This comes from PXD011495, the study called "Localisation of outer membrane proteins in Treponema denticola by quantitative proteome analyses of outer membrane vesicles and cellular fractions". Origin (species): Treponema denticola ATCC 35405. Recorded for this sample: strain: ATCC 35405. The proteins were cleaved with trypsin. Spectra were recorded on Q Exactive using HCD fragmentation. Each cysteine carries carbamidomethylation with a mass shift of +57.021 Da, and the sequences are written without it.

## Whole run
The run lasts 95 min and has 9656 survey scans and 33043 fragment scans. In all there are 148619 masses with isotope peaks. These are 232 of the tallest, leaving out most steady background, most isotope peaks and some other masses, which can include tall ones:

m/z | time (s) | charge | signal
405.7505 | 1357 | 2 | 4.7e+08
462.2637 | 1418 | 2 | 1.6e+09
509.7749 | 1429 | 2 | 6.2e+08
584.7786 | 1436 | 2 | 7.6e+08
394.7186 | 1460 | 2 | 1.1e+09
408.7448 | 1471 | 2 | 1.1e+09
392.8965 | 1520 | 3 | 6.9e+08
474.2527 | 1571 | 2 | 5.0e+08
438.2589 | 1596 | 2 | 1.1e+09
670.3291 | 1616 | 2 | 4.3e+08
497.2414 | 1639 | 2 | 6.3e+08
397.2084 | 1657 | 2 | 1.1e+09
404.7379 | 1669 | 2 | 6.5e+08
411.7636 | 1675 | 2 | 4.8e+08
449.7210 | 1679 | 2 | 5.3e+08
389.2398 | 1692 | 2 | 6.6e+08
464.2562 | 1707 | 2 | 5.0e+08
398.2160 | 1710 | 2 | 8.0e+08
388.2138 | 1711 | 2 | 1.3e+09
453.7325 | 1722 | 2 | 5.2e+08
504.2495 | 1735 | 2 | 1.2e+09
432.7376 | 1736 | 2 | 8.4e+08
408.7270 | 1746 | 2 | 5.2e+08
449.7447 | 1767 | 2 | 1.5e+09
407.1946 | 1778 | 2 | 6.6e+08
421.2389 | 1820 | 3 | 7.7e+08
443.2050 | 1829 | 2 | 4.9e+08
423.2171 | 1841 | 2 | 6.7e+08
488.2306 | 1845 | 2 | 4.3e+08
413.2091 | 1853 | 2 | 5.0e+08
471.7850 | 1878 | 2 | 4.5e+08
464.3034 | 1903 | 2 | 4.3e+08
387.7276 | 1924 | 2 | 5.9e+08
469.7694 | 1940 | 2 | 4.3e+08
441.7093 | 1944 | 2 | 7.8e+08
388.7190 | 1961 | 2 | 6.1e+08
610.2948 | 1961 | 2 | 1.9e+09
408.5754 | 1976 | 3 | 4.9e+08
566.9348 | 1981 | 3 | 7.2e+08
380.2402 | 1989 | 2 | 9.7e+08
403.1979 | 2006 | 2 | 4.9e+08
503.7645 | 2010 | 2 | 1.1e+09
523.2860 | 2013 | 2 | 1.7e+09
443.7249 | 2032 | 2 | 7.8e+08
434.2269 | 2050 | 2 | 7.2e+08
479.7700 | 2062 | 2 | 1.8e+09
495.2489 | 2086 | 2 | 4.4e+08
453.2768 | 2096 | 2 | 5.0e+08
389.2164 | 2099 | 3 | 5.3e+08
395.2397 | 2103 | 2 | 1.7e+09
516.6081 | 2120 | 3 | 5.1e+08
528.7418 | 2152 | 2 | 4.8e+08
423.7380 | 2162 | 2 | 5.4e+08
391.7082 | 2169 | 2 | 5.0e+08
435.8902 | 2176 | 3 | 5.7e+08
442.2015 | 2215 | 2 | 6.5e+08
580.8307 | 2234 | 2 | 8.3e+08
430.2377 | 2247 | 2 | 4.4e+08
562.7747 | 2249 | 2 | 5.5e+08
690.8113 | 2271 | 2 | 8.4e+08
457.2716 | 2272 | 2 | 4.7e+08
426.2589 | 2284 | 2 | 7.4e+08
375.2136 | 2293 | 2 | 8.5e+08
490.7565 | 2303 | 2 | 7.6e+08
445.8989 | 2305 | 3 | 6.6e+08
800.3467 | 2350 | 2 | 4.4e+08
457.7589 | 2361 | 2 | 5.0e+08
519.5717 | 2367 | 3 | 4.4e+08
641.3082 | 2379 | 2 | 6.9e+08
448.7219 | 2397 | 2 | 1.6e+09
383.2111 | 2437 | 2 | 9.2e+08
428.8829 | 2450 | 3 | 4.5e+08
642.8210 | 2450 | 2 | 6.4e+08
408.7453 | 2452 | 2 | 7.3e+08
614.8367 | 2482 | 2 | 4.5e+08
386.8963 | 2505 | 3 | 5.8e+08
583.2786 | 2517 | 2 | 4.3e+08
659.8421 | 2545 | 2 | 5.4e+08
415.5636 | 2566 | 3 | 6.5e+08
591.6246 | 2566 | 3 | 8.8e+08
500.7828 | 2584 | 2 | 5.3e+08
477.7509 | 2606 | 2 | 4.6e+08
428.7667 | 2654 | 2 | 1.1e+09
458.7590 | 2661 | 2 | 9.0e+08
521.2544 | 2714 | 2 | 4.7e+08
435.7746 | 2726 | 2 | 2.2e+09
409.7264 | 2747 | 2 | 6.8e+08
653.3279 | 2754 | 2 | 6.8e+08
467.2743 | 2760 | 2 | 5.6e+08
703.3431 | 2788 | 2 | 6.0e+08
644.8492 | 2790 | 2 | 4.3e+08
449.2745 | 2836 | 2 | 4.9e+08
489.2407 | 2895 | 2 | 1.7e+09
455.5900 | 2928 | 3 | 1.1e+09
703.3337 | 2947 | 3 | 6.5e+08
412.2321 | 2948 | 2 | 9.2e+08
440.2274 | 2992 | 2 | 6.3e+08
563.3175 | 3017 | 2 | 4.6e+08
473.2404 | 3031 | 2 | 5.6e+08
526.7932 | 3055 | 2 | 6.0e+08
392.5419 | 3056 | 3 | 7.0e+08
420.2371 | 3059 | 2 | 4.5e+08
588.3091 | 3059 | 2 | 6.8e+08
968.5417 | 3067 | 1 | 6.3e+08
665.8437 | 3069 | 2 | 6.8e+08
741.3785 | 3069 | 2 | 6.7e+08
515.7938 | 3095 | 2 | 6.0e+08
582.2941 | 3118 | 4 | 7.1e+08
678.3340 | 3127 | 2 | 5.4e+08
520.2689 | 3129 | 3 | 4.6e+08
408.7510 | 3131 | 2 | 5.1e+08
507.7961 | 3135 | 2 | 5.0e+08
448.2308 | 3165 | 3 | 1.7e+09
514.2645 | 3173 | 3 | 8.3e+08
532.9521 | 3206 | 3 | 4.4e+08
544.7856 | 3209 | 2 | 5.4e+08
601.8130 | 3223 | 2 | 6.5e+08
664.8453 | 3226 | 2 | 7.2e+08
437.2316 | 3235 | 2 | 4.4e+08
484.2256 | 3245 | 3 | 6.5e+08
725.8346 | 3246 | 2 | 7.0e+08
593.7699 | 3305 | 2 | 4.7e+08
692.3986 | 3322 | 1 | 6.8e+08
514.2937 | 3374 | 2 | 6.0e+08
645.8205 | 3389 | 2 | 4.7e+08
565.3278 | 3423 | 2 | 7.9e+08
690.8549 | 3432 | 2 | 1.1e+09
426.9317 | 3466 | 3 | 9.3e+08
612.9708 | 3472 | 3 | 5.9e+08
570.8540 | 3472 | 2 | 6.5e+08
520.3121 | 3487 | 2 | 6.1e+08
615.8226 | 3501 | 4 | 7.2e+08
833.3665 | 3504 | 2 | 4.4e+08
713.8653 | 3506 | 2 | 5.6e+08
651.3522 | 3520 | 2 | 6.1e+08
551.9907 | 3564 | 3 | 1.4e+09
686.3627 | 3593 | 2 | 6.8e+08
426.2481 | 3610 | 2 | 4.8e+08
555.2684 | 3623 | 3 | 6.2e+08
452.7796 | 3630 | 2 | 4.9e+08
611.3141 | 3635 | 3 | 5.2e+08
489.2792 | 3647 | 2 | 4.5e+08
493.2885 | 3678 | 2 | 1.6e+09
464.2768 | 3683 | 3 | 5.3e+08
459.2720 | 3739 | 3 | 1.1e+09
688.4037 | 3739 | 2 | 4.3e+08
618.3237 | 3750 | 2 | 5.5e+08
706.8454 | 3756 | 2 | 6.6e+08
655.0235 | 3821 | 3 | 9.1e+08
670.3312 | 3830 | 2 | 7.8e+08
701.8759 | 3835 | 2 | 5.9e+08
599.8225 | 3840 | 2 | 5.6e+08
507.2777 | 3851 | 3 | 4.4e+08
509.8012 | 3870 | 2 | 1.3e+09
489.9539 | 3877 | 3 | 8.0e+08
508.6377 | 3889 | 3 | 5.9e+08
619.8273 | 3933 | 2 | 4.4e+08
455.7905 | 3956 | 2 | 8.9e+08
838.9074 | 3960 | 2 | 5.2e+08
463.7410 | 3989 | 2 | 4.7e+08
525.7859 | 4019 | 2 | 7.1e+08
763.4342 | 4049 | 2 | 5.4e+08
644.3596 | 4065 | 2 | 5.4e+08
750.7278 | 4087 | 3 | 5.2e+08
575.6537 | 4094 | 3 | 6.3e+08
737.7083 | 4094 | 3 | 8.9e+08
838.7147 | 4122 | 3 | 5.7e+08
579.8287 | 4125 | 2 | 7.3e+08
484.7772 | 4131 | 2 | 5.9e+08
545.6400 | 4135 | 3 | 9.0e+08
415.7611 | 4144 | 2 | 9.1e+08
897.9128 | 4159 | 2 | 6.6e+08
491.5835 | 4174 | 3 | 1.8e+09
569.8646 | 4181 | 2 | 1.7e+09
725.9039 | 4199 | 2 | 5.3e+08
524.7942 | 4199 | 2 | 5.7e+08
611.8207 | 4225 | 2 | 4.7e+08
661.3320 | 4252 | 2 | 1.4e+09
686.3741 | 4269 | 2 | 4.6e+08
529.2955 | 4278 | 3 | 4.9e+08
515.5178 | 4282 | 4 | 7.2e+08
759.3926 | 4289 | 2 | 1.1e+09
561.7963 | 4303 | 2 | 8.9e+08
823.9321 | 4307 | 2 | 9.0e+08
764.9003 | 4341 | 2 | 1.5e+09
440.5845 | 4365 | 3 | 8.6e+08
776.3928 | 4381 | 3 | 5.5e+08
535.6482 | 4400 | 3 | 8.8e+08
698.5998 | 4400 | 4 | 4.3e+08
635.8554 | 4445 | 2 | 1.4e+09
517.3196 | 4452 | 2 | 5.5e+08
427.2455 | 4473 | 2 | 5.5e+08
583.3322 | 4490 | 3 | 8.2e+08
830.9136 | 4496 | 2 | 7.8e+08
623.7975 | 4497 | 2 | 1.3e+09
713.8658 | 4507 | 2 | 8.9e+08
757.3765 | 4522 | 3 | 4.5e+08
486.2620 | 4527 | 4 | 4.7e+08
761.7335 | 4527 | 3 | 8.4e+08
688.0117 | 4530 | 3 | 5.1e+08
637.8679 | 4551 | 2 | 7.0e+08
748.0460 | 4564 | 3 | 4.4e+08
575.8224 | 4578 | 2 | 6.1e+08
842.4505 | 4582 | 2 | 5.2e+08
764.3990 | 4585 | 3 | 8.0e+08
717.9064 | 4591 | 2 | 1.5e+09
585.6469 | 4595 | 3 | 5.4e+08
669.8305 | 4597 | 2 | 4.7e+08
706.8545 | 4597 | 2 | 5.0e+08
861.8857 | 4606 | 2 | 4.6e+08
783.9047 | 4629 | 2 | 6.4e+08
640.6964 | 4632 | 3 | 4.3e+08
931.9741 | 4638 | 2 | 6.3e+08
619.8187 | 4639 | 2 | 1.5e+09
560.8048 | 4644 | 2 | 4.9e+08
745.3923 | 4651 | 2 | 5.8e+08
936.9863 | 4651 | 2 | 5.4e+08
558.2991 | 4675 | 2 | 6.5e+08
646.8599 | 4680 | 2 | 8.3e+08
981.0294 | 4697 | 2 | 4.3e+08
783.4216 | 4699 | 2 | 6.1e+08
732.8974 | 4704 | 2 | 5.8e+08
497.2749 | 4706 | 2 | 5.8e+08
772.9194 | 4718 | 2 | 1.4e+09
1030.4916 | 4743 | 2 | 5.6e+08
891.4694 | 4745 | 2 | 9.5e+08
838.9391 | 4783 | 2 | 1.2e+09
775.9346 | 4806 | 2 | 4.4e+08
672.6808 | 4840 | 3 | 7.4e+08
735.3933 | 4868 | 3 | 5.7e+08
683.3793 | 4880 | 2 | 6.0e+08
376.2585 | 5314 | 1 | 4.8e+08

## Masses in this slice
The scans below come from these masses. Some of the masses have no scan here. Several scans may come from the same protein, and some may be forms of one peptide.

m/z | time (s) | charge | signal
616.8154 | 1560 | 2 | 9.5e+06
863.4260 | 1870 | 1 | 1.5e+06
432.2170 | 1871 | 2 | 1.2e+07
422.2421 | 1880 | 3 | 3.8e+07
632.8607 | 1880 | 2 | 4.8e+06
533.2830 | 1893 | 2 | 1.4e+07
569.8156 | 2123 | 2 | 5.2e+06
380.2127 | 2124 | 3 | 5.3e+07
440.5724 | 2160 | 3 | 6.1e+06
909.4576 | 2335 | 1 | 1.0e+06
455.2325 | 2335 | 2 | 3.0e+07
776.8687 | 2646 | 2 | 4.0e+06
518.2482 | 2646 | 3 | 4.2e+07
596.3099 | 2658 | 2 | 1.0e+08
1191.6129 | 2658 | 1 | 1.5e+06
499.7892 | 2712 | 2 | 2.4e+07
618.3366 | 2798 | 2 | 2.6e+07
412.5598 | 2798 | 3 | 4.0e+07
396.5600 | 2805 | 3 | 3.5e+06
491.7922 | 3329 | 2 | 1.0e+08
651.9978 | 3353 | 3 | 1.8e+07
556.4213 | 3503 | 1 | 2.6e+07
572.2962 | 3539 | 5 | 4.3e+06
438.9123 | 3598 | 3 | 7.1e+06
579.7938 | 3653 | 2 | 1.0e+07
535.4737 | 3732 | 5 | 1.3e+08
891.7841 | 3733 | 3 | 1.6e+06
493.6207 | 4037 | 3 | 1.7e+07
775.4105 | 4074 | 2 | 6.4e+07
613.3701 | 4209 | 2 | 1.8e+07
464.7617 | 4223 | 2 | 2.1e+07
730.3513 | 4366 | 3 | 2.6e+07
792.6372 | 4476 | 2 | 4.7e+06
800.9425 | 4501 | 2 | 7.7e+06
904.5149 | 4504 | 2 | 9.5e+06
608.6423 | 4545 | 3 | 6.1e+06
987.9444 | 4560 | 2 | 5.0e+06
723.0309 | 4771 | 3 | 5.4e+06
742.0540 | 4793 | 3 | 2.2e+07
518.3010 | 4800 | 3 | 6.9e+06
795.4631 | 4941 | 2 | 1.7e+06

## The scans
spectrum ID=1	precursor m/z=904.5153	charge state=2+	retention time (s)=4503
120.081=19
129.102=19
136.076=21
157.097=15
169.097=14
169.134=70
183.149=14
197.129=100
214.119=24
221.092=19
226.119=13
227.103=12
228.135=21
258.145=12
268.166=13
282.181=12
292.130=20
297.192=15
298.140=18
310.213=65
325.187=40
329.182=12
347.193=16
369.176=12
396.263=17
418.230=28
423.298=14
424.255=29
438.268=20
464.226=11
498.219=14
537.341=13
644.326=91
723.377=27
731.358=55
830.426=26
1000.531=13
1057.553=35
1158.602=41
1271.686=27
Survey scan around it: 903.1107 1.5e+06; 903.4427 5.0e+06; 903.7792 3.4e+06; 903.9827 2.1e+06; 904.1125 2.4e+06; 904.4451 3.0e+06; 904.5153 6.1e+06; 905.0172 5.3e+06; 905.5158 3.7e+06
Peaks accounted for: 347.19 y3 +AEK, 418.23 y4 +A, 644.33 y6 +PE, 731.36 y7 +S, 830.43 y8 +V, 1000.53 y10 +GI, 1057.55 y11 +G, 1158.60 y12 +T, 1271.69 y13 +L, 157.10 b2 +VG, 228.14 b3 +A, 325.19 b4 +P, 424.26 b5 +V, 537.34 b6 +I, 258.15 y2-18, 329.18 y3-18, 129.10 a2, 297.19 a4, 396.26 a5, 169.10 int. AP, 169.13 int. PV-28, 197.13 int. PV, 226.12 int. GAP, 227.10 int. PE, 268.17 int. APV, 298.14 int. PEA, 310.21 int. PVI, 369.18 int. PEAA, 423.30 int. PVIL, 498.22 int. PEAAE
Best match: VGAPVILTGGIVSPEAAEK
How sure: 99%

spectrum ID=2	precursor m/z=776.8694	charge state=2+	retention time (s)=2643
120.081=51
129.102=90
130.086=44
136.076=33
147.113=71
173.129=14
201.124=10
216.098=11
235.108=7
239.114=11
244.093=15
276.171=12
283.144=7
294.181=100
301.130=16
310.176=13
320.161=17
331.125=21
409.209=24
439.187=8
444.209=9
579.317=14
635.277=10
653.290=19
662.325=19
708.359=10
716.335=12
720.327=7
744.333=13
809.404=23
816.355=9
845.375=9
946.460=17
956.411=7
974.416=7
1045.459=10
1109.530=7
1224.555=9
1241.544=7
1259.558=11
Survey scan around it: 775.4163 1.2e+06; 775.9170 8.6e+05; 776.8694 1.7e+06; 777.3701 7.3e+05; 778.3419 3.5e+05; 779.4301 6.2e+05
Peaks accounted for: 147.11 y1 +K, 294.18 y2 +F, 409.21 y3 +D, 579.32 y5 +AV, 708.36 y6 +E, 809.40 y7 +T, 946.46 y8 +H, 1109.53 y9 +Y, 1224.56 y10 +D, 720.33 y12(2+) +SQ, 201.12 b2 +LS, 444.21 b4 +QD, 744.33 b6 +YH, 845.38 b7 +T, 974.42 b8 +E, 1045.46 b9 +A, 1259.56 b11 +VD, 129.10 y1-18, 130.09 y1-17, 276.17 y2-18, 956.41 b8-18, 1241.54 b11-18, 173.13 a2, 716.34 a6, 216.10 int. SQ, 239.11 int. HT, 244.09 int. QD, 301.13 int. YH, 331.13 int. SQD, 120.08 immonium F, 136.08 immonium Y
Best match: LSQDYHTEAVDFK
How sure: 99%

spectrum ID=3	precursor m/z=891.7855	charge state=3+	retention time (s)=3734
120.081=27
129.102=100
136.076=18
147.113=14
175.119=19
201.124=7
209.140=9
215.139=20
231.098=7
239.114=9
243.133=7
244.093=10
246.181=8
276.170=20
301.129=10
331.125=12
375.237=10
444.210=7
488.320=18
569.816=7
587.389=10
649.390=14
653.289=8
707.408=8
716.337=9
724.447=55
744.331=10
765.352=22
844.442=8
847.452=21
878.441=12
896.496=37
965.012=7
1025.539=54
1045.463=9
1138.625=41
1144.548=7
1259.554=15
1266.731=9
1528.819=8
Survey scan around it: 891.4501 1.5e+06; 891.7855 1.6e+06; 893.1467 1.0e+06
Peaks accounted for: 175.12 y1 +R, 276.17 y2 +T, 375.24 y3 +V, 488.32 y4 +L, 587.39 y5 +V, 724.45 y6 +H, 896.50 y8 +GD, 1025.54 y9 +E, 1138.63 y10 +I, 569.82 y10(2+), 1266.73 y11 +K, 1528.82 y13 +DF, 965.01 y17(2+), 201.12 b2 +LS, 444.21 b4 +QD, 744.33 b6 +YH, 1045.46 b9 +TEA, 1259.55 b11 +VD, 716.34 a6, 215.14 int. IE-28, 231.10 int. TE, 239.11 int. HT, 243.13 int. IE, 244.09 int. QD, 301.13 int. YH, 331.13 int. SQD, 120.08 immonium F, 136.08 immonium Y
Best match: LSQDYHTEAVDFKIEGDHVLVTR at M+1
How sure: 99%

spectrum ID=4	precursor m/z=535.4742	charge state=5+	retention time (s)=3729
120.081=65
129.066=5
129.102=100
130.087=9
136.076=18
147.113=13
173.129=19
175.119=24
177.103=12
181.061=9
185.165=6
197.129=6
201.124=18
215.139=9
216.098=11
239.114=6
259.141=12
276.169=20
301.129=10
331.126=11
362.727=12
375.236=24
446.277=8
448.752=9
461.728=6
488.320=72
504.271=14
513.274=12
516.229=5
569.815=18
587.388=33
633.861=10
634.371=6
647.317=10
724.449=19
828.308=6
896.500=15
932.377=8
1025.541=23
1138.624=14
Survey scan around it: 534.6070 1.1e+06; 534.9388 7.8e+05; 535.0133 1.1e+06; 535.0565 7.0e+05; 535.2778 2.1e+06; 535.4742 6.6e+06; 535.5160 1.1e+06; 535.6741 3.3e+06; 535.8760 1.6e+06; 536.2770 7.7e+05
Peaks accounted for: 175.12 y1 +R, 276.17 y2 +T, 375.24 y3 +V, 488.32 y4 +L, 587.39 y5 +V, 724.45 y6 +H, 362.73 y6(2+), 896.50 y8 +GD, 448.75 y8(2+), 1025.54 y9 +E, 513.27 y9(2+), 1138.62 y10 +I, 569.82 y10(2+), 633.86 y11(2+) +K, 201.12 b2 +LS, 259.14 y2-17, 504.27 y9-18(2+), 173.13 a2, 216.10 int. SQ, 239.11 int. HT, 301.13 int. YH, 331.13 int. SQD, 120.08 immonium F, 136.08 immonium Y
Best match: LSQDYHTEAVDFKIEGDHVLVTR at M+1
How sure: 99%

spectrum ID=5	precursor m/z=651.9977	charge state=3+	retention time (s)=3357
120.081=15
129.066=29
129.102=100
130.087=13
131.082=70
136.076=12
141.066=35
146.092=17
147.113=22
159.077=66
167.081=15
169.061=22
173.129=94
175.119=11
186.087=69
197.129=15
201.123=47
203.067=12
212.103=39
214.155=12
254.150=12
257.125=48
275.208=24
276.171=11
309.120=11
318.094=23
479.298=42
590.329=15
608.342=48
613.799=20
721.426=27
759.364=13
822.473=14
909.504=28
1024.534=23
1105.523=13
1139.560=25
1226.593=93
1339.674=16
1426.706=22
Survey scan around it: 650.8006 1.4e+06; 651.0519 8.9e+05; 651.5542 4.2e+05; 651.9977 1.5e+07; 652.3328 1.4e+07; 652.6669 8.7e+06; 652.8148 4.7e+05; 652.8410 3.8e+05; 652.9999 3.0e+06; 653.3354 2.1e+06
Peaks accounted for: 147.11 y1 +K, 275.21 y2 +K, 479.30 y4 +GF, 608.34 y5 +E, 721.43 y6 +I, 822.47 y7 +T, 909.50 y8 +S, 1024.53 y9 +D, 1139.56 y10 +D, 1226.59 y11 +S, 613.80 y11(2+), 1339.67 y12 +I, 1426.71 y13 +S, 159.08 b2 +AS, 129.10 y1-18, 130.09 y1-17, 590.33 y5-18, 141.07 b2-18, 212.10 b3-18, 131.08 a2, 129.07 int. AG, 173.13 int. LS-28, 186.09 int. GQ, 201.12 int. LS, 203.07 int. SD, 257.13 int. AGQ, 276.17 int. FK, 318.09 int. SDD, 120.08 immonium F
Best match: ASAGQLSISDDSTIEGFKK
How sure: 99%

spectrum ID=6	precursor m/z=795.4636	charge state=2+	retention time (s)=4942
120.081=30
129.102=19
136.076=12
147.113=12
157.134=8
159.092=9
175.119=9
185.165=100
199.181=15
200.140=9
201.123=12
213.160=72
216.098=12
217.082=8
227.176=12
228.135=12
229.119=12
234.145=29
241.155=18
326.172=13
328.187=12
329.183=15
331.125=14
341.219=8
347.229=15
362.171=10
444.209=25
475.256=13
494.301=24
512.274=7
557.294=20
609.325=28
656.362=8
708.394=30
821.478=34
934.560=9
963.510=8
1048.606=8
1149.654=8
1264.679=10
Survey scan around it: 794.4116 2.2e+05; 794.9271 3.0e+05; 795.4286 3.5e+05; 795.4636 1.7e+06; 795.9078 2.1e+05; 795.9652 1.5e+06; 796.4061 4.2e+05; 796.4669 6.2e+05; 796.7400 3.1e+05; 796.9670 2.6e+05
Peaks accounted for: 147.11 y1 +K, 234.15 y2 +S, 347.23 y3 +L, 494.30 y4 +F, 609.33 y5 +D, 708.39 y6 +V, 821.48 y7 +I, 934.56 y8 +I, 1048.61 y9 +N, 1149.65 y10 +T, 1264.68 y11 +D, 213.16 b2 +VL, 656.36 b6, 129.10 y1-18, 185.17 a2, 199.18 int. LL-28, 200.14 int. NI-28, 201.12 int. LS, 216.10 int. TN, 217.08 int. DT, 227.18 int. LL, 228.14 int. NI, 229.12 int. LD, 328.19 int. IVD, 329.18 int. TNI, 331.13 int. DTN, 341.22 int. NII, 362.17 int. VDF, 444.21 int. LDTN, 475.26 int. IVDF, 120.08 immonium F
Best match: VLLDTNIIVDFLSK
How sure: 99%

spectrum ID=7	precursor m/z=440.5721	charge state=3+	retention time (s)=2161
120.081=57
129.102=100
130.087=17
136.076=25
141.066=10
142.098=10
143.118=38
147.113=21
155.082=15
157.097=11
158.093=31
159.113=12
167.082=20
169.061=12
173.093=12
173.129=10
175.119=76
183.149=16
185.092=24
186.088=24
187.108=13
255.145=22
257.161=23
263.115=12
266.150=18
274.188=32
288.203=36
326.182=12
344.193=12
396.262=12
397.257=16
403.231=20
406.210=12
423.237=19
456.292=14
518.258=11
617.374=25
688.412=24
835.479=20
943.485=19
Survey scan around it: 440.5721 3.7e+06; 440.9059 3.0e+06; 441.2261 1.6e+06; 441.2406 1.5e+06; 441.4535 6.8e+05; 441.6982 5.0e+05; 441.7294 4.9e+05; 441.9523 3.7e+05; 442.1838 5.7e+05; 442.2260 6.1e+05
Peaks accounted for: 147.11 y1 +K, 617.37 y5, 688.41 y6 +A, 835.48 y7 +F, 129.10 y1-18, 130.09 y1-17, 257.16 y4-17(2+), 173.09 a2, 120.08 immonium F
Best match: EAVGQFASQVRK
How sure: 90%

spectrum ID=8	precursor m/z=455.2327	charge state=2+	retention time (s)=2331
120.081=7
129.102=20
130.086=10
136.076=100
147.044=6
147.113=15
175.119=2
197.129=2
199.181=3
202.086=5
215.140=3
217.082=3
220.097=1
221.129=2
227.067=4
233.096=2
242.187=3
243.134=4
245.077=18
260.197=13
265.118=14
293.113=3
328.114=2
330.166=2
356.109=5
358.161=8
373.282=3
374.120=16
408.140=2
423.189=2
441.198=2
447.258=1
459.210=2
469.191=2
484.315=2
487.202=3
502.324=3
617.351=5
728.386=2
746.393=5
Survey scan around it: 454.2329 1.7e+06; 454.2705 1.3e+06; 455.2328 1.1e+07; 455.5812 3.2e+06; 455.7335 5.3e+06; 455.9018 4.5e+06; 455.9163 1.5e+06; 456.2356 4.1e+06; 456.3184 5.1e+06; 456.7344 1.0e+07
Peaks accounted for: 147.11 y1 +K, 260.20 y2 +I, 373.28 y3 +I, 502.32 y4 +E, 617.35 y5 +D, 746.39 y6 +E, 293.11 b2 +YE, 408.14 b3 +D, 129.10 y1-18, 130.09 y1-17, 242.19 y2-18, 484.32 y4-18, 728.39 y6-18, 265.12 a2, 215.14 int. EI-28, 217.08 int. ED-28, 227.07 int. ED-18, 243.13 int. EI, 245.08 int. ED, 356.11 int. EDE-18, 358.16 int. DEI, 374.12 int. EDE, 487.20 int. EDEI, 136.08 immonium Y
Best match: YEDEIIK
How sure: 99%

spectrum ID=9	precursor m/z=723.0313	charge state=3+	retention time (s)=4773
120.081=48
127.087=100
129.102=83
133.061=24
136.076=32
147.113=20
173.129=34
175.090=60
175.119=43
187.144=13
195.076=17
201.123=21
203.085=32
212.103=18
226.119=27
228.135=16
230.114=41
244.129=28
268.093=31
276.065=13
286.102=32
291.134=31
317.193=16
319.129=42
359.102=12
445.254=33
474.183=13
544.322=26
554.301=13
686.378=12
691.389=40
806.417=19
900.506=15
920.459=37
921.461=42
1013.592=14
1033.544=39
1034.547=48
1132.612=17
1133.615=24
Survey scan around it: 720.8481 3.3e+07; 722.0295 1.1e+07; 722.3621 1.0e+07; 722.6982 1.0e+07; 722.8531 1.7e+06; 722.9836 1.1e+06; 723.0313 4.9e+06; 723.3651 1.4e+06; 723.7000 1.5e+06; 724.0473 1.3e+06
Peaks accounted for: 175.12 y1 +R, 317.19 y3 +AA, 445.25 y4 +Q, 544.32 y5 +V, 691.39 y6 +F, 806.42 y7 +D, 920.46 y8 +N, 1033.54 y9 +I, 1132.61 y10 +V, 203.09 b2 +AM, 175.09 a2, 474.18 int. TQED, 120.08 immonium F, 921.46 y8 13C, 1034.55 y9 13C, 1133.62 y10 13C
Best match: AMTQEDIDKVINDFVQAAR at M+3
How sure: 98%

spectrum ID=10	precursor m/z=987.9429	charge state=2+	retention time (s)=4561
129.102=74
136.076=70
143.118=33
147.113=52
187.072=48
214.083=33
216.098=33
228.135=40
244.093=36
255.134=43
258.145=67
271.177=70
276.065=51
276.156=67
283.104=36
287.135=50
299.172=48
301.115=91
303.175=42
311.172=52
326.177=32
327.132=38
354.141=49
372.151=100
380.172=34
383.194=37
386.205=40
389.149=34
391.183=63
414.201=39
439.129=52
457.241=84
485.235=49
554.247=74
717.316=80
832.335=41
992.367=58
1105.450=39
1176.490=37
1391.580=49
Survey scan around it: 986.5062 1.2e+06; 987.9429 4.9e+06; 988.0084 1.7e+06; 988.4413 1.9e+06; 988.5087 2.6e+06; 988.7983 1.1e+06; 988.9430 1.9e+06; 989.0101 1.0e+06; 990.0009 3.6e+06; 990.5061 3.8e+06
Peaks accounted for: 147.11 y1 +K, 276.16 y2 +E, 391.18 y3 +D, 554.25 y4 +Y, 717.32 y5 +Y, 832.34 y6 +D, 992.37 y7 +C, 1105.45 y8 +L, 1176.49 y9 +A, 1391.58 y11 +SQ, 187.07 b2 +AD, 372.15 b5 +AGG, 485.24 b6 +I, 129.10 y1-18, 258.15 y2-18, 354.14 b5-18, 457.24 a6, 216.10 int. SQ, 228.14 int. GGI, 244.09 int. DAG, 276.07 int. CD, 287.14 int. SQA, 299.17 int. AGGI, 301.12 int. DAGG, 327.13 int. YY, 386.21 int. VSQA, 389.15 int. LCD, 439.13 int. CDY, 136.08 immonium Y
Best match: ADAGGIVSQALCDYYDEK
How sure: 99%

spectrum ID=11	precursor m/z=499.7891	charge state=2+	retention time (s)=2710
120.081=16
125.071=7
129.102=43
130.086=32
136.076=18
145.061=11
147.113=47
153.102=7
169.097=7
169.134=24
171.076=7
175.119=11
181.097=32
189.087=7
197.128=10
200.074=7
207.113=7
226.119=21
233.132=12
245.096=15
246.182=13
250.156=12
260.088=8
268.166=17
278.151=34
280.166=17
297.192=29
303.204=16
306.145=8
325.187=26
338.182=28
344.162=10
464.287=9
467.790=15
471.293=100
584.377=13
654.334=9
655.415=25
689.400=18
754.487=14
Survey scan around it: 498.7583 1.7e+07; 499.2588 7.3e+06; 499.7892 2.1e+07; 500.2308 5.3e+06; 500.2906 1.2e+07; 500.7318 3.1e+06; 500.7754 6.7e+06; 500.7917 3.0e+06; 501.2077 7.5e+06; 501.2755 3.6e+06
Peaks accounted for: 147.11 y1 +K, 246.18 y2 +V, 303.20 y3 +G, 471.29 y5 +PA, 584.38 y6 +I, 655.42 y7 +A, 754.49 y8 +V, 245.10 b2 +M(ox)P, 344.16 b3 +V, 129.10 y1-18, 130.09 y1-17, 181.10 b2-64, 280.17 b3-64, 464.29 b5-64, 689.40 b8-64, 467.79 p-64(2+), 226.12 int. PAG, 268.17 int. PVA, 325.19 int. PAGV
Best match: M(ox)PVAIPAGVK
How sure: 99%

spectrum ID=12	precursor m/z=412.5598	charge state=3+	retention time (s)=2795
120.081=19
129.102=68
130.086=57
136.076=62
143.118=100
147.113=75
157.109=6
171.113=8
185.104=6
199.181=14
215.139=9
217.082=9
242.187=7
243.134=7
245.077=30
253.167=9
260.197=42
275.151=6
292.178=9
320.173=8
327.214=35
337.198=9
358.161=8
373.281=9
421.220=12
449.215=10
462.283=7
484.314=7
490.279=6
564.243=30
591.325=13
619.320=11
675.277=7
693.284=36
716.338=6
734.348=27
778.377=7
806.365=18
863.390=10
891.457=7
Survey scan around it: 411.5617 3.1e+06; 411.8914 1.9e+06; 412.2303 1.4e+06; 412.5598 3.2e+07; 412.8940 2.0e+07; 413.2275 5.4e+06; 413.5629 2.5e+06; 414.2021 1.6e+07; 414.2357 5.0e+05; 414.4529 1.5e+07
Relative to scan 8, this peptide measures about 326.21 Da heavier. Recurring here: that scan's y1, y2 and y3. Moved by the same mass: that scan's b2 to 619.32 (b5 here), b3 to 734.35 (b6 here).
Peaks accounted for: 147.11 y1 +K, 260.20 y2 +I, 373.28 y3 +I, 171.11 b2 +GI, 327.21 b3 +R, 490.28 b4 +Y, 619.32 b5 +E, 734.35 b6 +D, 863.39 b7 +E, 129.10 y1-18, 130.09 y1-17, 242.19 y2-18, 484.31 y4-18, 716.34 b6-18, 143.12 a2, 462.28 a4, 591.33 a5, 215.14 int. EI-28, 217.08 int. ED-28, 243.13 int. EI, 245.08 int. ED, 292.18 int. RY-28, 320.17 int. RY, 358.16 int. DEI, 449.22 int. RYE, 564.24 int. RYED, 136.08 immonium Y
Best match: GIRYEDEIIK
How sure: 99%

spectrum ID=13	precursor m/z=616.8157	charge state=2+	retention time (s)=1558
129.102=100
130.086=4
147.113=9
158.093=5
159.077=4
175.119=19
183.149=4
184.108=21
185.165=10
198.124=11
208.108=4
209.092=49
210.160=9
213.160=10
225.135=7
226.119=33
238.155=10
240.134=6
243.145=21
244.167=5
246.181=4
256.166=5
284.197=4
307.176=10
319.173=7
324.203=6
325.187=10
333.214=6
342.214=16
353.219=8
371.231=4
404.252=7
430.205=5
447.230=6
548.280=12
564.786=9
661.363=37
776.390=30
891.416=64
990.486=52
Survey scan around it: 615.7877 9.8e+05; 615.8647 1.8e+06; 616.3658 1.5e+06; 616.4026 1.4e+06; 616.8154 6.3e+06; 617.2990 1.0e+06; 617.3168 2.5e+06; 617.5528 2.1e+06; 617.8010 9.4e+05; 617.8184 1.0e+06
Peaks accounted for: 175.12 y1 +R, 319.17 y3 +GS, 447.23 y4 +Q, 548.28 y5 +T, 661.36 y6 +L, 776.39 y7 +D, 891.42 y8 +D, 990.49 y9 +V, 243.15 b2 +NK, 342.21 b3 +V, 158.09 y1-17, 430.21 y4-17, 225.14 b2-18, 226.12 b2-17, 324.20 b3-18, 325.19 b3-17
Best match: NKVDDLTQGSR
How sure: 99%

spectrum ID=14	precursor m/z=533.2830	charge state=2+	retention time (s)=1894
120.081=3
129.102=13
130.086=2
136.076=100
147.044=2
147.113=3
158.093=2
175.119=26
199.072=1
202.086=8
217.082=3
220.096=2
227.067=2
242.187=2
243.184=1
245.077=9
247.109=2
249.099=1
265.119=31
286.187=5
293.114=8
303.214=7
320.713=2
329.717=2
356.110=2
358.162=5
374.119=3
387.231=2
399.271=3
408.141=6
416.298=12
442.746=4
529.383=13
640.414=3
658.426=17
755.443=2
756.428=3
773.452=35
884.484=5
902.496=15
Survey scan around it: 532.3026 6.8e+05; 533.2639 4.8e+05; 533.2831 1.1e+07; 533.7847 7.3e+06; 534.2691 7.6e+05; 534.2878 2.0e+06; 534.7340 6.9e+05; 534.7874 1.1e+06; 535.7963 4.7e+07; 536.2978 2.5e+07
Relative to scan 8, the neutral mass is about 156.10 Da heavier. Shared peaks include scan 8's b2 and b3. Moved by the same mass: scan 8's y1 to 303.21 (y2 here), y2 to 416.30 (y3 here), y3 to 529.38 (y4 here), y4 to 658.43 (y5 here), y5 to 773.45 (y6 here).
Peaks accounted for: 175.12 y1 +R, 303.21 y2 +K, 416.30 y3 +I, 529.38 y4 +I, 658.43 y5 +E, 329.72 y5(2+), 773.45 y6 +D, 387.23 y6(2+), 902.50 y7 +E, 293.11 b2 +YE, 408.14 b3 +D, 158.09 y1-17, 286.19 y2-17, 399.27 y3-17, 640.41 y5-18, 320.71 y5-18(2+), 755.44 y6-18, 756.43 y6-17, 884.48 y7-18, 442.75 y7-18(2+), 265.12 a2, 217.08 int. ED-28, 227.07 int. ED-18, 242.19 int. IK, 245.08 int. ED, 356.11 int. EDE-18, 358.16 int. DEI, 374.12 int. EDE, 136.08 immonium Y
Best match: YEDEIIKR
How sure: 99%

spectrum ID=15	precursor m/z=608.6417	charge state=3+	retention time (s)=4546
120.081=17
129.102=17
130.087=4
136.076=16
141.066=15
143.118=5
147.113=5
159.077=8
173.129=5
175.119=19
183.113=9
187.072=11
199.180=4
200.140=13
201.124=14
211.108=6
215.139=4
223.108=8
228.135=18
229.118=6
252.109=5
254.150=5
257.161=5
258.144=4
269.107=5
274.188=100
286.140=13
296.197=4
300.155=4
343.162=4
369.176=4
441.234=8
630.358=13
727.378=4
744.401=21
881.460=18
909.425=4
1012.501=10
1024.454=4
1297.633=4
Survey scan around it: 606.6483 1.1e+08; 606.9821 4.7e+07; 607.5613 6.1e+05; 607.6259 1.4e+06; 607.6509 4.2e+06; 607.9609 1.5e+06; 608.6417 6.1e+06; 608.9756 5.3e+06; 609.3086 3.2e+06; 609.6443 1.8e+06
Peaks accounted for: 175.12 y1 +R, 274.19 y2 +V, 630.36 y6, 744.40 y7 +N, 881.46 y8 +H, 441.23 y8(2+), 1012.50 y9 +M, 1297.63 y12 +DGL, 187.07 b2 +AD, 300.16 b3 +L, 257.16 y2-17, 727.38 y7-17, 159.08 a2, 200.14 int. LN-28, 201.12 int. DL-28, 228.14 int. LN, 229.12 int. DL, 252.11 int. HN, 269.11 int. MH, 286.14 int. IDG, 343.16 int. DLN
Best match: ADLNIDGLMHNGLADVR
How sure: 99%

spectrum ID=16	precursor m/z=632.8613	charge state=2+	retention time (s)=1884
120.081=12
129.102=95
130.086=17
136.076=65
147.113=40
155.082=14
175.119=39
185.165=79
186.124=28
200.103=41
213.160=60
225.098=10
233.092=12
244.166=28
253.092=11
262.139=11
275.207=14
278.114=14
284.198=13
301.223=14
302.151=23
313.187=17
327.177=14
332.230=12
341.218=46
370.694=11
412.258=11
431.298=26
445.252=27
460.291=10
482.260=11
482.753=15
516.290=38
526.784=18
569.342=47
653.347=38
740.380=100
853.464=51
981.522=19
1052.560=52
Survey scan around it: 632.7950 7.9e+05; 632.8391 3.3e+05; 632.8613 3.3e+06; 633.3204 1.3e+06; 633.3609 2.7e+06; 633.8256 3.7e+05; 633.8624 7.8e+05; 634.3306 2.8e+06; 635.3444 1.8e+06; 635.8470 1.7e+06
Peaks accounted for: 175.12 y1 +R, 445.25 y5, 516.29 y6 +A, 653.35 y7 +H, 327.18 y7(2+), 740.38 y8 +S, 370.69 y8(2+), 853.46 y9 +I, 981.52 y10 +Q, 1052.56 y11 +A, 526.78 y11(2+), 213.16 b2 +VI, 284.20 b3 +A, 412.26 b4 +Q, 482.26 y10-18(2+), 482.75 y10-17(2+), 185.17 a2, 200.10 int. AQ, 225.10 int. SH, 313.19 int. IAQ
Best match: VIAQISHAGAAAR
How sure: 99%

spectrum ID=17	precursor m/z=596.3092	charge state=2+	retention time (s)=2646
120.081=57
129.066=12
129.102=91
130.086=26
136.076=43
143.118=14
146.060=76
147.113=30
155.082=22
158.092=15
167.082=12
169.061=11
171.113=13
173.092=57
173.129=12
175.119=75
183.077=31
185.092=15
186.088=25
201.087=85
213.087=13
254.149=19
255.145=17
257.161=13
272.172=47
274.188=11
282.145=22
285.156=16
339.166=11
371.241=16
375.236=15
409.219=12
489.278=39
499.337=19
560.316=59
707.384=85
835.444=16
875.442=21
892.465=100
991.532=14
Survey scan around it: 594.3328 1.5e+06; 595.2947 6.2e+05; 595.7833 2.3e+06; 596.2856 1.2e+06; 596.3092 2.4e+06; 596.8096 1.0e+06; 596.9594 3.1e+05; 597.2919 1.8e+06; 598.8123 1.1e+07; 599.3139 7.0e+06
Compared with scan 7, this peptide measures about 128.09 Da lighter. Moved by the same mass: scan 7's y5 to 489.28 (y4 here), y6 to 560.32 (y5 here), y7 to 707.38 (y6 here).
Peaks accounted for: 175.12 y1 +R, 274.19 y2 +V, 489.28 y4 +SQ, 560.32 y5 +A, 707.38 y6 +F, 835.44 y7 +Q, 892.47 y8 +G, 991.53 y9 +V, 201.09 b2 +EA, 158.09 y1-17, 257.16 y2-17, 409.22 y7-18(2+), 875.44 y8-17, 183.08 b2-18, 282.15 b3-18, 339.17 b4-18, 173.09 a2, 143.12 int. AV-28, 171.11 int. AV, 186.09 int. GQ, 285.16 int. VGQ, 120.08 immonium F
Best match: EAVGQFASQVR
How sure: 99%

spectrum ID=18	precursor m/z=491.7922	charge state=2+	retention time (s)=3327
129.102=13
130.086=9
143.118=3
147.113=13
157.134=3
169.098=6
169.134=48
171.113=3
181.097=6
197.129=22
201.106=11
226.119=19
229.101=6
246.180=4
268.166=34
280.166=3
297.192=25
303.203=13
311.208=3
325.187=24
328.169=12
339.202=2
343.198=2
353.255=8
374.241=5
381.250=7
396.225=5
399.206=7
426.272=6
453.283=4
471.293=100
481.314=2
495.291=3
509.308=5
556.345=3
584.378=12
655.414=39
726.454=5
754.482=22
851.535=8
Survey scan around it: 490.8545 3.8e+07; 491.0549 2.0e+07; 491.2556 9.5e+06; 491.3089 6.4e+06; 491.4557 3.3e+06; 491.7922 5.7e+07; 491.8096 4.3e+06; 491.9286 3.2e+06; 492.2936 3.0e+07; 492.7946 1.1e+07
Compared with scan 11, this peptide measures about 15.99 Da lighter. Shared peaks include that scan's y1, y2, y3, y5, y6, y7 and y8. Shifted by that mass: scan 11's b2 to 229.10, b3 to 328.17.
Peaks accounted for: 147.11 y1 +K, 246.18 y2 +V, 303.20 y3 +G, 374.24 y4 +A, 471.29 y5 +P, 584.38 y6 +I, 655.41 y7 +A, 754.48 y8 +V, 851.54 y9 +P, 426.27 y9(2+), 229.10 b2 +MP, 328.17 b3 +V, 399.21 b4 +A, 129.10 y1-18, 130.09 y1-17, 201.11 a2, 143.12 int. VA-28, 169.10 int. PA, 169.13 int. PV-28, 171.11 int. VA, 197.13 int. PV, 226.12 int. PAG, 268.17 int. PVA, 325.19 int. PAGV, 339.20 int. IPAG, 381.25 int. PVAI
Best match: MPVAIPAGVK
How sure: 99%

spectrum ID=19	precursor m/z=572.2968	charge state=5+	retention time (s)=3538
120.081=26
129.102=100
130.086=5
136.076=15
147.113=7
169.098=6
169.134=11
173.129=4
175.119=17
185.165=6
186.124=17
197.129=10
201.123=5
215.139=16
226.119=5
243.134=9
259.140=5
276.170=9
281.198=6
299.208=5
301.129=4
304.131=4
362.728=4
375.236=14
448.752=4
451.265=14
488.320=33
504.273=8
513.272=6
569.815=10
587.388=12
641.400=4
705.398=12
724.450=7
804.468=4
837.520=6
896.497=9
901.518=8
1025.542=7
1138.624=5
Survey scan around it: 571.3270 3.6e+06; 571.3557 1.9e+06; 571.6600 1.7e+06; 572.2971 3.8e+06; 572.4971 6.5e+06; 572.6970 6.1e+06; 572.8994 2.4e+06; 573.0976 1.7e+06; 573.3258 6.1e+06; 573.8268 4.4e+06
Peaks accounted for: 175.12 y1 +R, 276.17 y2 +T, 375.24 y3 +V, 488.32 y4 +L, 587.39 y5 +V, 724.45 y6 +H, 362.73 y6(2+), 896.50 y8 +GD, 448.75 y8(2+), 1025.54 y9 +E, 513.27 y9(2+), 1138.62 y10 +I, 569.82 y10(2+), 186.12 b2 +GK, 299.21 b3 +L, 259.14 y2-17, 504.27 y9-18(2+), 169.10 b2-17, 281.20 b3-18, 173.13 int. LS-28, 201.12 int. LS, 215.14 int. IE-28, 243.13 int. IE, 301.13 int. YH, 120.08 immonium F, 136.08 immonium Y
Best match: GKLSQDYHTEAVDFKIEGDHVLVTR
How sure: 90%

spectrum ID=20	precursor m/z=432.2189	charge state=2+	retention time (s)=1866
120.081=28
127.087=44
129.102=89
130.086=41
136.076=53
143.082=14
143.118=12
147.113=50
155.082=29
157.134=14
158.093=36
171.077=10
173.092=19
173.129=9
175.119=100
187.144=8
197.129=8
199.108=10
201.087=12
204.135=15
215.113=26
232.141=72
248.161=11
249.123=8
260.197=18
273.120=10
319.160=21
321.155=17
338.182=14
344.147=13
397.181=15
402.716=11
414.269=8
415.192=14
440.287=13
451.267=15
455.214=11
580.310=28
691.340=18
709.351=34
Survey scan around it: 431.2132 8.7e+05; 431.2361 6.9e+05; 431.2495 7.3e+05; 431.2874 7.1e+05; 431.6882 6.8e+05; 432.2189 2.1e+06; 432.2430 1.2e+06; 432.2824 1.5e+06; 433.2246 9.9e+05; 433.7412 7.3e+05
Peaks accounted for: 175.12 y1 +R, 338.18 y2 +Y, 451.27 y3 +I, 580.31 y4 +E, 709.35 y5 +E, 155.08 b2 +GP, 158.09 y1-17, 321.16 y2-17, 691.34 y5-18, 127.09 a2, 136.08 immonium Y
Best match: GPEEIYR
How sure: 99%

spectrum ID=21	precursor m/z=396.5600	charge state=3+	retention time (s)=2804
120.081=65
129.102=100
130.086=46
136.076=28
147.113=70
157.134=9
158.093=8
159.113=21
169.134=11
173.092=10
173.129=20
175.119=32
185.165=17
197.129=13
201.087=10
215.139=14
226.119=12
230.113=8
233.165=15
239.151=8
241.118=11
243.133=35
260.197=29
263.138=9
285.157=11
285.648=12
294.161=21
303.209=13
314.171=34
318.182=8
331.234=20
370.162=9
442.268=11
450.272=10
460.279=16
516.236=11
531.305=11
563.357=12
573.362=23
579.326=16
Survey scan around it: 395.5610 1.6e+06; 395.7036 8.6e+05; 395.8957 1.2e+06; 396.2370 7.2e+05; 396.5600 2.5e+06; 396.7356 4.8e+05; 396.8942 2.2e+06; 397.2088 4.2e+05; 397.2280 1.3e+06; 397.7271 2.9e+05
Peaks accounted for: 147.11 y1 +K, 260.20 y2 +L, 331.23 y3 +A, 460.28 y4 +E, 573.36 y5 +L, 129.10 y1-18, 130.09 y1-17, 442.27 y4-18, 314.17 int. LEA
Best match: ADKNSVLEALK
How sure: 99%

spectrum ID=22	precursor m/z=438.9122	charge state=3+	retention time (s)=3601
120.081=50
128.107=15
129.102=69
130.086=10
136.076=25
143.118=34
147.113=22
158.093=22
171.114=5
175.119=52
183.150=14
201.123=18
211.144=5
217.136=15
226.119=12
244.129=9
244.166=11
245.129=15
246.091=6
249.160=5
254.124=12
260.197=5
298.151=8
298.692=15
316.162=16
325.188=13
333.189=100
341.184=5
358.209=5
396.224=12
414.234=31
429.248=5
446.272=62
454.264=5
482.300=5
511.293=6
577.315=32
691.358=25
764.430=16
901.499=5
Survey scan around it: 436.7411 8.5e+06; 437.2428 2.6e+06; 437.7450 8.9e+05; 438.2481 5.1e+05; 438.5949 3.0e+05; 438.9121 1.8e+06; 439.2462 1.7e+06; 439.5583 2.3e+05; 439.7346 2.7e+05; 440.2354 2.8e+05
Peaks accounted for: 175.12 y1 +R, 333.19 y3 +GT, 446.27 y4 +I, 577.32 y5 +M, 691.36 y6 +N, 901.50 y8 +PL, 171.11 b2 +GI, 414.23 b4 +KD, 511.29 b5 +P, 158.09 y1-17, 316.16 y3-17, 429.25 y4-17, 396.22 b4-18, 143.12 a2, 183.15 int. PL-28, 211.14 int. PL, 244.13 int. KD, 246.09 int. NM, 325.19 int. PLN, 341.18 int. KDP, 454.26 int. IKDP
Best match: GIKDPLNMIGTR
How sure: 99%

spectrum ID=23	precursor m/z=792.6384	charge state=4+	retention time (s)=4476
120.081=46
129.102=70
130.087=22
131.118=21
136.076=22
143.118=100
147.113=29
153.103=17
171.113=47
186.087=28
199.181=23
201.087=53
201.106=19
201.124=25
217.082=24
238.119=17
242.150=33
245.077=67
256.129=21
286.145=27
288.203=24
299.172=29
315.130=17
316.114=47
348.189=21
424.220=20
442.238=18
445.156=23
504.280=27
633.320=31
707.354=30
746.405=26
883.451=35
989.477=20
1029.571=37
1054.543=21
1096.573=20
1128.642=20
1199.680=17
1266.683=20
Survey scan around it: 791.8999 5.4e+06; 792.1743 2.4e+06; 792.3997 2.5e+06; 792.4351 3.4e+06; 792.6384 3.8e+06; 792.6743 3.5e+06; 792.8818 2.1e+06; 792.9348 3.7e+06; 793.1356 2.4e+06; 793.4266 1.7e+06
Peaks accounted for: 147.11 y1 +K, 348.19 y3 +NS, 504.28 y5 +GV, 633.32 y6 +E, 746.41 y7 +I, 442.24 y8(2+) +H, 1096.57 y11 +GGV, 1266.68 y13 +GL, 171.11 b2 +AV, 129.10 y1-18, 130.09 y1-17, 153.10 b2-18, 143.12 a2, 316.11 int. DEA, 445.16 int. DEAE
Best match: AVDEAEVMSGVDISHCTVGLGGVHIEGVNSK at M+1
How sure: 90%

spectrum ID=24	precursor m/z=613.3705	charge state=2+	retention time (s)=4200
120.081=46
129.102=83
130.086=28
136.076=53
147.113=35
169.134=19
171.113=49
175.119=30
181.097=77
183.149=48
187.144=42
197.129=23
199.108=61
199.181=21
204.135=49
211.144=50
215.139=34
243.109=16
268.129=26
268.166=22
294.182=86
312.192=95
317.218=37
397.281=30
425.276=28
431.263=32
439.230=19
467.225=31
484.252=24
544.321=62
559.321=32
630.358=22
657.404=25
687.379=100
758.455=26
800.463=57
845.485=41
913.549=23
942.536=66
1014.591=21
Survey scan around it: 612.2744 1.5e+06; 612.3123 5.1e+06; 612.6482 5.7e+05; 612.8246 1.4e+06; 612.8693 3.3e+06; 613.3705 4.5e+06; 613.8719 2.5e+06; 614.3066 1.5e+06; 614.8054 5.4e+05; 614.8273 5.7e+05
Peaks accounted for: 175.12 y1 +R, 544.32 y6, 657.40 y7 +I, 758.46 y8 +T, 845.49 y9 +S, 942.54 y10 +P, 171.11 b2 +LG
Best match: LGIPSTIGGVVGR
How sure: 99%

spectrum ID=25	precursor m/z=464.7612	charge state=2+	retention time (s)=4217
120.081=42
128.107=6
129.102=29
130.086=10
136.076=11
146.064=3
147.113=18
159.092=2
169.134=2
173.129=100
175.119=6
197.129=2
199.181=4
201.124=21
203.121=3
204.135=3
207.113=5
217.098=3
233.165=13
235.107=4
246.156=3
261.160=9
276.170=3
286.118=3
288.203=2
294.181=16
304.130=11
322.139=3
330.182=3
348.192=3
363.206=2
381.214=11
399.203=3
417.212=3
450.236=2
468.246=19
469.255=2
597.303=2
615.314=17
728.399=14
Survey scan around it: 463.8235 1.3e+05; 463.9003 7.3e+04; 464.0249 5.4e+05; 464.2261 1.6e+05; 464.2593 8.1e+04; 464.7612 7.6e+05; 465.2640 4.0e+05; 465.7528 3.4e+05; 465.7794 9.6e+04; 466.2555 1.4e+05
Peaks accounted for: 147.11 y1 +K, 294.18 y2 +F, 381.21 y3 +S, 468.25 y4 +S, 615.31 y5 +F, 728.40 y6 +L, 201.12 b2 +SL, 129.10 y1-18, 130.09 y1-17, 276.17 y2-18, 363.21 y3-18, 450.24 y4-18, 597.30 y5-18, 173.13 a2, 207.11 int. FS-28, 217.10 int. FS-18, 233.17 int. LF-28, 235.11 int. FS, 261.16 int. LF, 304.13 int. FSS-18, 322.14 int. FSS, 330.18 int. LFS-18, 348.19 int. LFS, 120.08 immonium F
Best match: SLLFSSFK
How sure: 99%

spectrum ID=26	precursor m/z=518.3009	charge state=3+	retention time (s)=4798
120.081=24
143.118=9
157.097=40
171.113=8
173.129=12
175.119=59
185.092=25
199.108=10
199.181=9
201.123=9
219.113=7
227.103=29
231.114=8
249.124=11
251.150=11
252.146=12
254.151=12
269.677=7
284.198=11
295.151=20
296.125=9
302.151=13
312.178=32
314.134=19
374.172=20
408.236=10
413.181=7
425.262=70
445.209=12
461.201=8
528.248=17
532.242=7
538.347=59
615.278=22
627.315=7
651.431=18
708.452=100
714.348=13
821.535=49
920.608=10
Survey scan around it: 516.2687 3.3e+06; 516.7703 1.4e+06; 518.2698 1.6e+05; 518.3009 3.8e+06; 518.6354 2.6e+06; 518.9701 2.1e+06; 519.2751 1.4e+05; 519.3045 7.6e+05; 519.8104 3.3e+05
Peaks accounted for: 175.12 y1 +R, 312.18 y2 +H, 425.26 y3 +L, 538.35 y4 +I, 269.68 y4(2+), 651.43 y5 +L, 708.45 y6 +G, 821.54 y7 +L, 920.61 y8 +V, 185.09 b2 +SP, 314.13 b3 +E, 461.20 b4 +F, 532.24 b5 +A, 295.15 y2-17, 408.24 y3-17, 296.13 b3-18, 615.28 b6-18, 714.35 b7-18, 157.10 a2, 143.12 int. LG-28, 171.11 int. LG, 173.13 int. TV-28, 199.11 int. PE-28, 201.12 int. TV, 219.11 int. FA, 227.10 int. PE, 251.15 int. LH, 284.20 int. LGL, 374.17 int. PEF, 445.21 int. PEFA, 120.08 immonium F
Best match: SPEFATVLGLILHR
How sure: 99%

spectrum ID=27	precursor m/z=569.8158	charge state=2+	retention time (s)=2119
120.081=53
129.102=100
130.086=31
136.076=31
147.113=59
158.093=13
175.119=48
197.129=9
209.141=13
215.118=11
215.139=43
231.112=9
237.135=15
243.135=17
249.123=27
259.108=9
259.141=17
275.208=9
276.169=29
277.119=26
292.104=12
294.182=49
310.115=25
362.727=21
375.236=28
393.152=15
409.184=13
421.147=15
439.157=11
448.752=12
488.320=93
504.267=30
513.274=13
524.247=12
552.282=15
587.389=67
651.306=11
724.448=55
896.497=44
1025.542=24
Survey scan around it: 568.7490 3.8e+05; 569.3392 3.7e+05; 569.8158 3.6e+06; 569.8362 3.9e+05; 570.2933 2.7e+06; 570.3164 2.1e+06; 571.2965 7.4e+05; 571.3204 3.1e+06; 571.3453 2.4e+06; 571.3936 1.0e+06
Relative to scan 19, this peptide measures about 1718.83 Da lighter. The peaks in common include that scan's y4, y5, y6, y6(2+), y8, y8(2+), y9 and y9(2+).
Peaks accounted for: 175.12 y1 +R, 276.17 y2 +T, 375.24 y3 +V, 488.32 y4 +L, 587.39 y5 +V, 724.45 y6 +H, 362.73 y6(2+), 896.50 y8 +GD, 448.75 y8(2+), 1025.54 y9 +E, 513.27 y9(2+), 243.14 b2 +IE, 651.31 b6, 158.09 y1-17, 259.14 y2-17, 504.27 y9-18(2+), 215.14 a2, 209.14 int. HV-28, 237.14 int. HV, 310.12 int. GDH, 409.18 int. GDHV, 439.16 int. EGDH
Best match: IEGDHVLVTR
How sure: 99%

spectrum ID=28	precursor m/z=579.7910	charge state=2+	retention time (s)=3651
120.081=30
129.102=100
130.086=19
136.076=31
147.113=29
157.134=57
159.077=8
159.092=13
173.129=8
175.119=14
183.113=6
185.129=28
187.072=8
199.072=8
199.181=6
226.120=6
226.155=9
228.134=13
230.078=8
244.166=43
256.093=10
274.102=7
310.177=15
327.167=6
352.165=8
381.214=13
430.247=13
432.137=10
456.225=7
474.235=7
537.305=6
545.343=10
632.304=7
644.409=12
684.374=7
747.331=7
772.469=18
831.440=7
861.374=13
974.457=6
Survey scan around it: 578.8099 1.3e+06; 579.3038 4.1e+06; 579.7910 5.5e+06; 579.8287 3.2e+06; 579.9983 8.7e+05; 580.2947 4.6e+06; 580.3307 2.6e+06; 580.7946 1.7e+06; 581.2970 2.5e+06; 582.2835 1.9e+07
Peaks accounted for: 147.11 y1 +K, 244.17 y2 +P, 430.25 y3 +W, 632.30 y5 +SD, 747.33 y6 +D, 861.37 y7 +N, 974.46 y8 +L, 185.13 b2 +AL, 129.10 y1-18, 130.09 y1-17, 226.16 y2-18, 157.13 a2, 432.14 int. NDSD, 159.09 immonium W
Best match: ALLNDSDWPK
How sure: 90%

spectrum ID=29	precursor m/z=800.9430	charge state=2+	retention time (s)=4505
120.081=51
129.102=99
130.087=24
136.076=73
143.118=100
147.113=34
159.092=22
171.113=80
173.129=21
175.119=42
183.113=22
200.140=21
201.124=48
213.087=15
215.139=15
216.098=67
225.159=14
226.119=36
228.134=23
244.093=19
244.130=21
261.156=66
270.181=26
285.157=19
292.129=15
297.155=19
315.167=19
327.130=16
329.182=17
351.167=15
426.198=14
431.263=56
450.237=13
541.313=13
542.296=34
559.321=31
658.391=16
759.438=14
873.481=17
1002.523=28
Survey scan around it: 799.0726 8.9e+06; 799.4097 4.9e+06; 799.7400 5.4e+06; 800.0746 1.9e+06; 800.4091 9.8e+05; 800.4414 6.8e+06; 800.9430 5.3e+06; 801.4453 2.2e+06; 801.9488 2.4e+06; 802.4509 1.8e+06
Peaks accounted for: 147.11 y1 +K, 261.16 y2 +N, 431.26 y4 +GI, 559.32 y5 +Q, 658.39 y6 +V, 759.44 y7 +T, 873.48 y8 +N, 1002.52 y9 +E, 171.11 b2 +GI, 270.18 b3 +V, 129.10 y1-18, 130.09 y1-17, 244.13 y2-17, 542.30 y5-17, 143.12 a2, 173.13 int. VT-28, 183.11 int. VT-18, 200.14 int. NI-28, 201.12 int. VT, 216.10 int. TN, 228.13 int. NI, 244.09 int. EN, 285.16 int. VQG, 297.16 int. VTN-18, 315.17 int. VTN, 329.18 int. TNI
Best match: GIVTNIENTVQGINK at M+1
How sure: 99%

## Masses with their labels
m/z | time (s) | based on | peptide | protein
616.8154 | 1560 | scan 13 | NKVDDLTQGSR | ftsA
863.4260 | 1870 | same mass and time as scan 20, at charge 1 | GPEEIYR | ftsA
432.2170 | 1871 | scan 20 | GPEEIYR | ftsA
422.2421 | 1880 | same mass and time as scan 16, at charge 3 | VIAQISHAGAAAR | Oxidoreductase, FAD/FMN-binding (Q73PD1)
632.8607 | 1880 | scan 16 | VIAQISHAGAAAR | Oxidoreductase, FAD/FMN-binding (Q73PD1)
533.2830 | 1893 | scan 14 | YEDEIIKR | rplF
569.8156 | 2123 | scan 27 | IEGDHVLVTR | rplF
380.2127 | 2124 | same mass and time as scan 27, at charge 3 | IEGDHVLVTR | rplF
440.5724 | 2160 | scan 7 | EAVGQFASQVRK | rplF
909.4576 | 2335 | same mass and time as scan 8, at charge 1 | YEDEIIK | rplF
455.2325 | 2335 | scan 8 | YEDEIIK | rplF
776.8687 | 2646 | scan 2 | LSQDYHTEAVDFK | rplF
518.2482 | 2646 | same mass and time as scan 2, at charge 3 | LSQDYHTEAVDFK | rplF
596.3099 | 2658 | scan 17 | EAVGQFASQVR | rplF
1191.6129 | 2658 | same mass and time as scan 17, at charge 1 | EAVGQFASQVR | rplF
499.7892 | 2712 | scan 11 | M(ox)PVAIPAGVK | rplF
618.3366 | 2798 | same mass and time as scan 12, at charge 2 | GIRYEDEIIK | rplF
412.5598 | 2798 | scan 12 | GIRYEDEIIK | rplF
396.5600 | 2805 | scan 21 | ADKNSVLEALK | PIN domain protein (Q73R55)
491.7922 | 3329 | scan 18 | MPVAIPAGVK | rplF
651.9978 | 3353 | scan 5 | ASAGQLSISDDSTIEGFKK | Oxidoreductase, FAD/FMN-binding (Q73PD1)
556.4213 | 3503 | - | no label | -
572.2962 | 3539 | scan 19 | GKLSQDYHTEAVDFKIEGDHVLVTR | rplF
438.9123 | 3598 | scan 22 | GIKDPLNMIGTR | ftsA
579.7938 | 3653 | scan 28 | ALLNDSDWPK | Oxidoreductase, FAD/FMN-binding (Q73PD1)
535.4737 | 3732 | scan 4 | LSQDYHTEAVDFKIEGDHVLVTR at M+1 | rplF
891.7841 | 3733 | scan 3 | LSQDYHTEAVDFKIEGDHVLVTR at M+1 | rplF
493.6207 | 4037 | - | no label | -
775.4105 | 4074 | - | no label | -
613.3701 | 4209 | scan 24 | LGIPSTIGGVVGR | ftsA
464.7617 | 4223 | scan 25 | SLLFSSFK | Oxidoreductase, FAD/FMN-binding (Q73PD1)
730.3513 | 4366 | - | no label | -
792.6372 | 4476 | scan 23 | AVDEAEVMSGVDISHCTVGLGGVHIEGVNSK at M+1 | ftsA
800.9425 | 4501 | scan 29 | GIVTNIENTVQGINK at M+1 | ftsA
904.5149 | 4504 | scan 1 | VGAPVILTGGIVSPEAAEK | Oxidoreductase, FAD/FMN-binding (Q73PD1)
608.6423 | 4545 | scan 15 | ADLNIDGLMHNGLADVR | ftsA
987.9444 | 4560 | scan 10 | ADAGGIVSQALCDYYDEK | Oxidoreductase, FAD/FMN-binding (Q73PD1)
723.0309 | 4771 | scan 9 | AMTQEDIDKVINDFVQAAR at M+3 | Oxidoreductase, FAD/FMN-binding (Q73PD1)
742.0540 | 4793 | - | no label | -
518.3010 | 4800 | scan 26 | SPEFATVLGLILHR | ftsA
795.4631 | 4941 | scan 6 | VLLDTNIIVDFLSK | PIN domain protein (Q73R55)

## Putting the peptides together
- Scans 1, 5, 9, 10, 16, 25 and 28: 7 peptides of Oxidoreductase, FAD/FMN-binding (TDE_0868, Q73PD1). These scans cover residues 2-9, 29-46, 68-86, 98-110, 138-156, 285-303 and 318-327 of its 335 residues.
- Scans 2, 3, 4, 7, 8, 11, 12, 14, 17, 18, 19 and 27: 10 peptides of Large ribosomal subunit protein uL6 (rplF, Q73PL7). These scans cover residues 7-16, 31-55, 139-150 and 161-171 of its 179 residues.
- Scans 6 and 21: 2 peptides of PIN domain protein (TDE_0236, Q73R55). These scans cover residues 3-16 and 77-87 of its 136 residues.
- Scans 13, 15, 20, 22, 23, 24, 26 and 29: 8 peptides of Cell division protein FtsA (ftsA, Q73NF0). These scans cover residues 45-90, 143-154, 179-195, 285-291, 311-321, 353-365 and 368-381 of its 414 residues.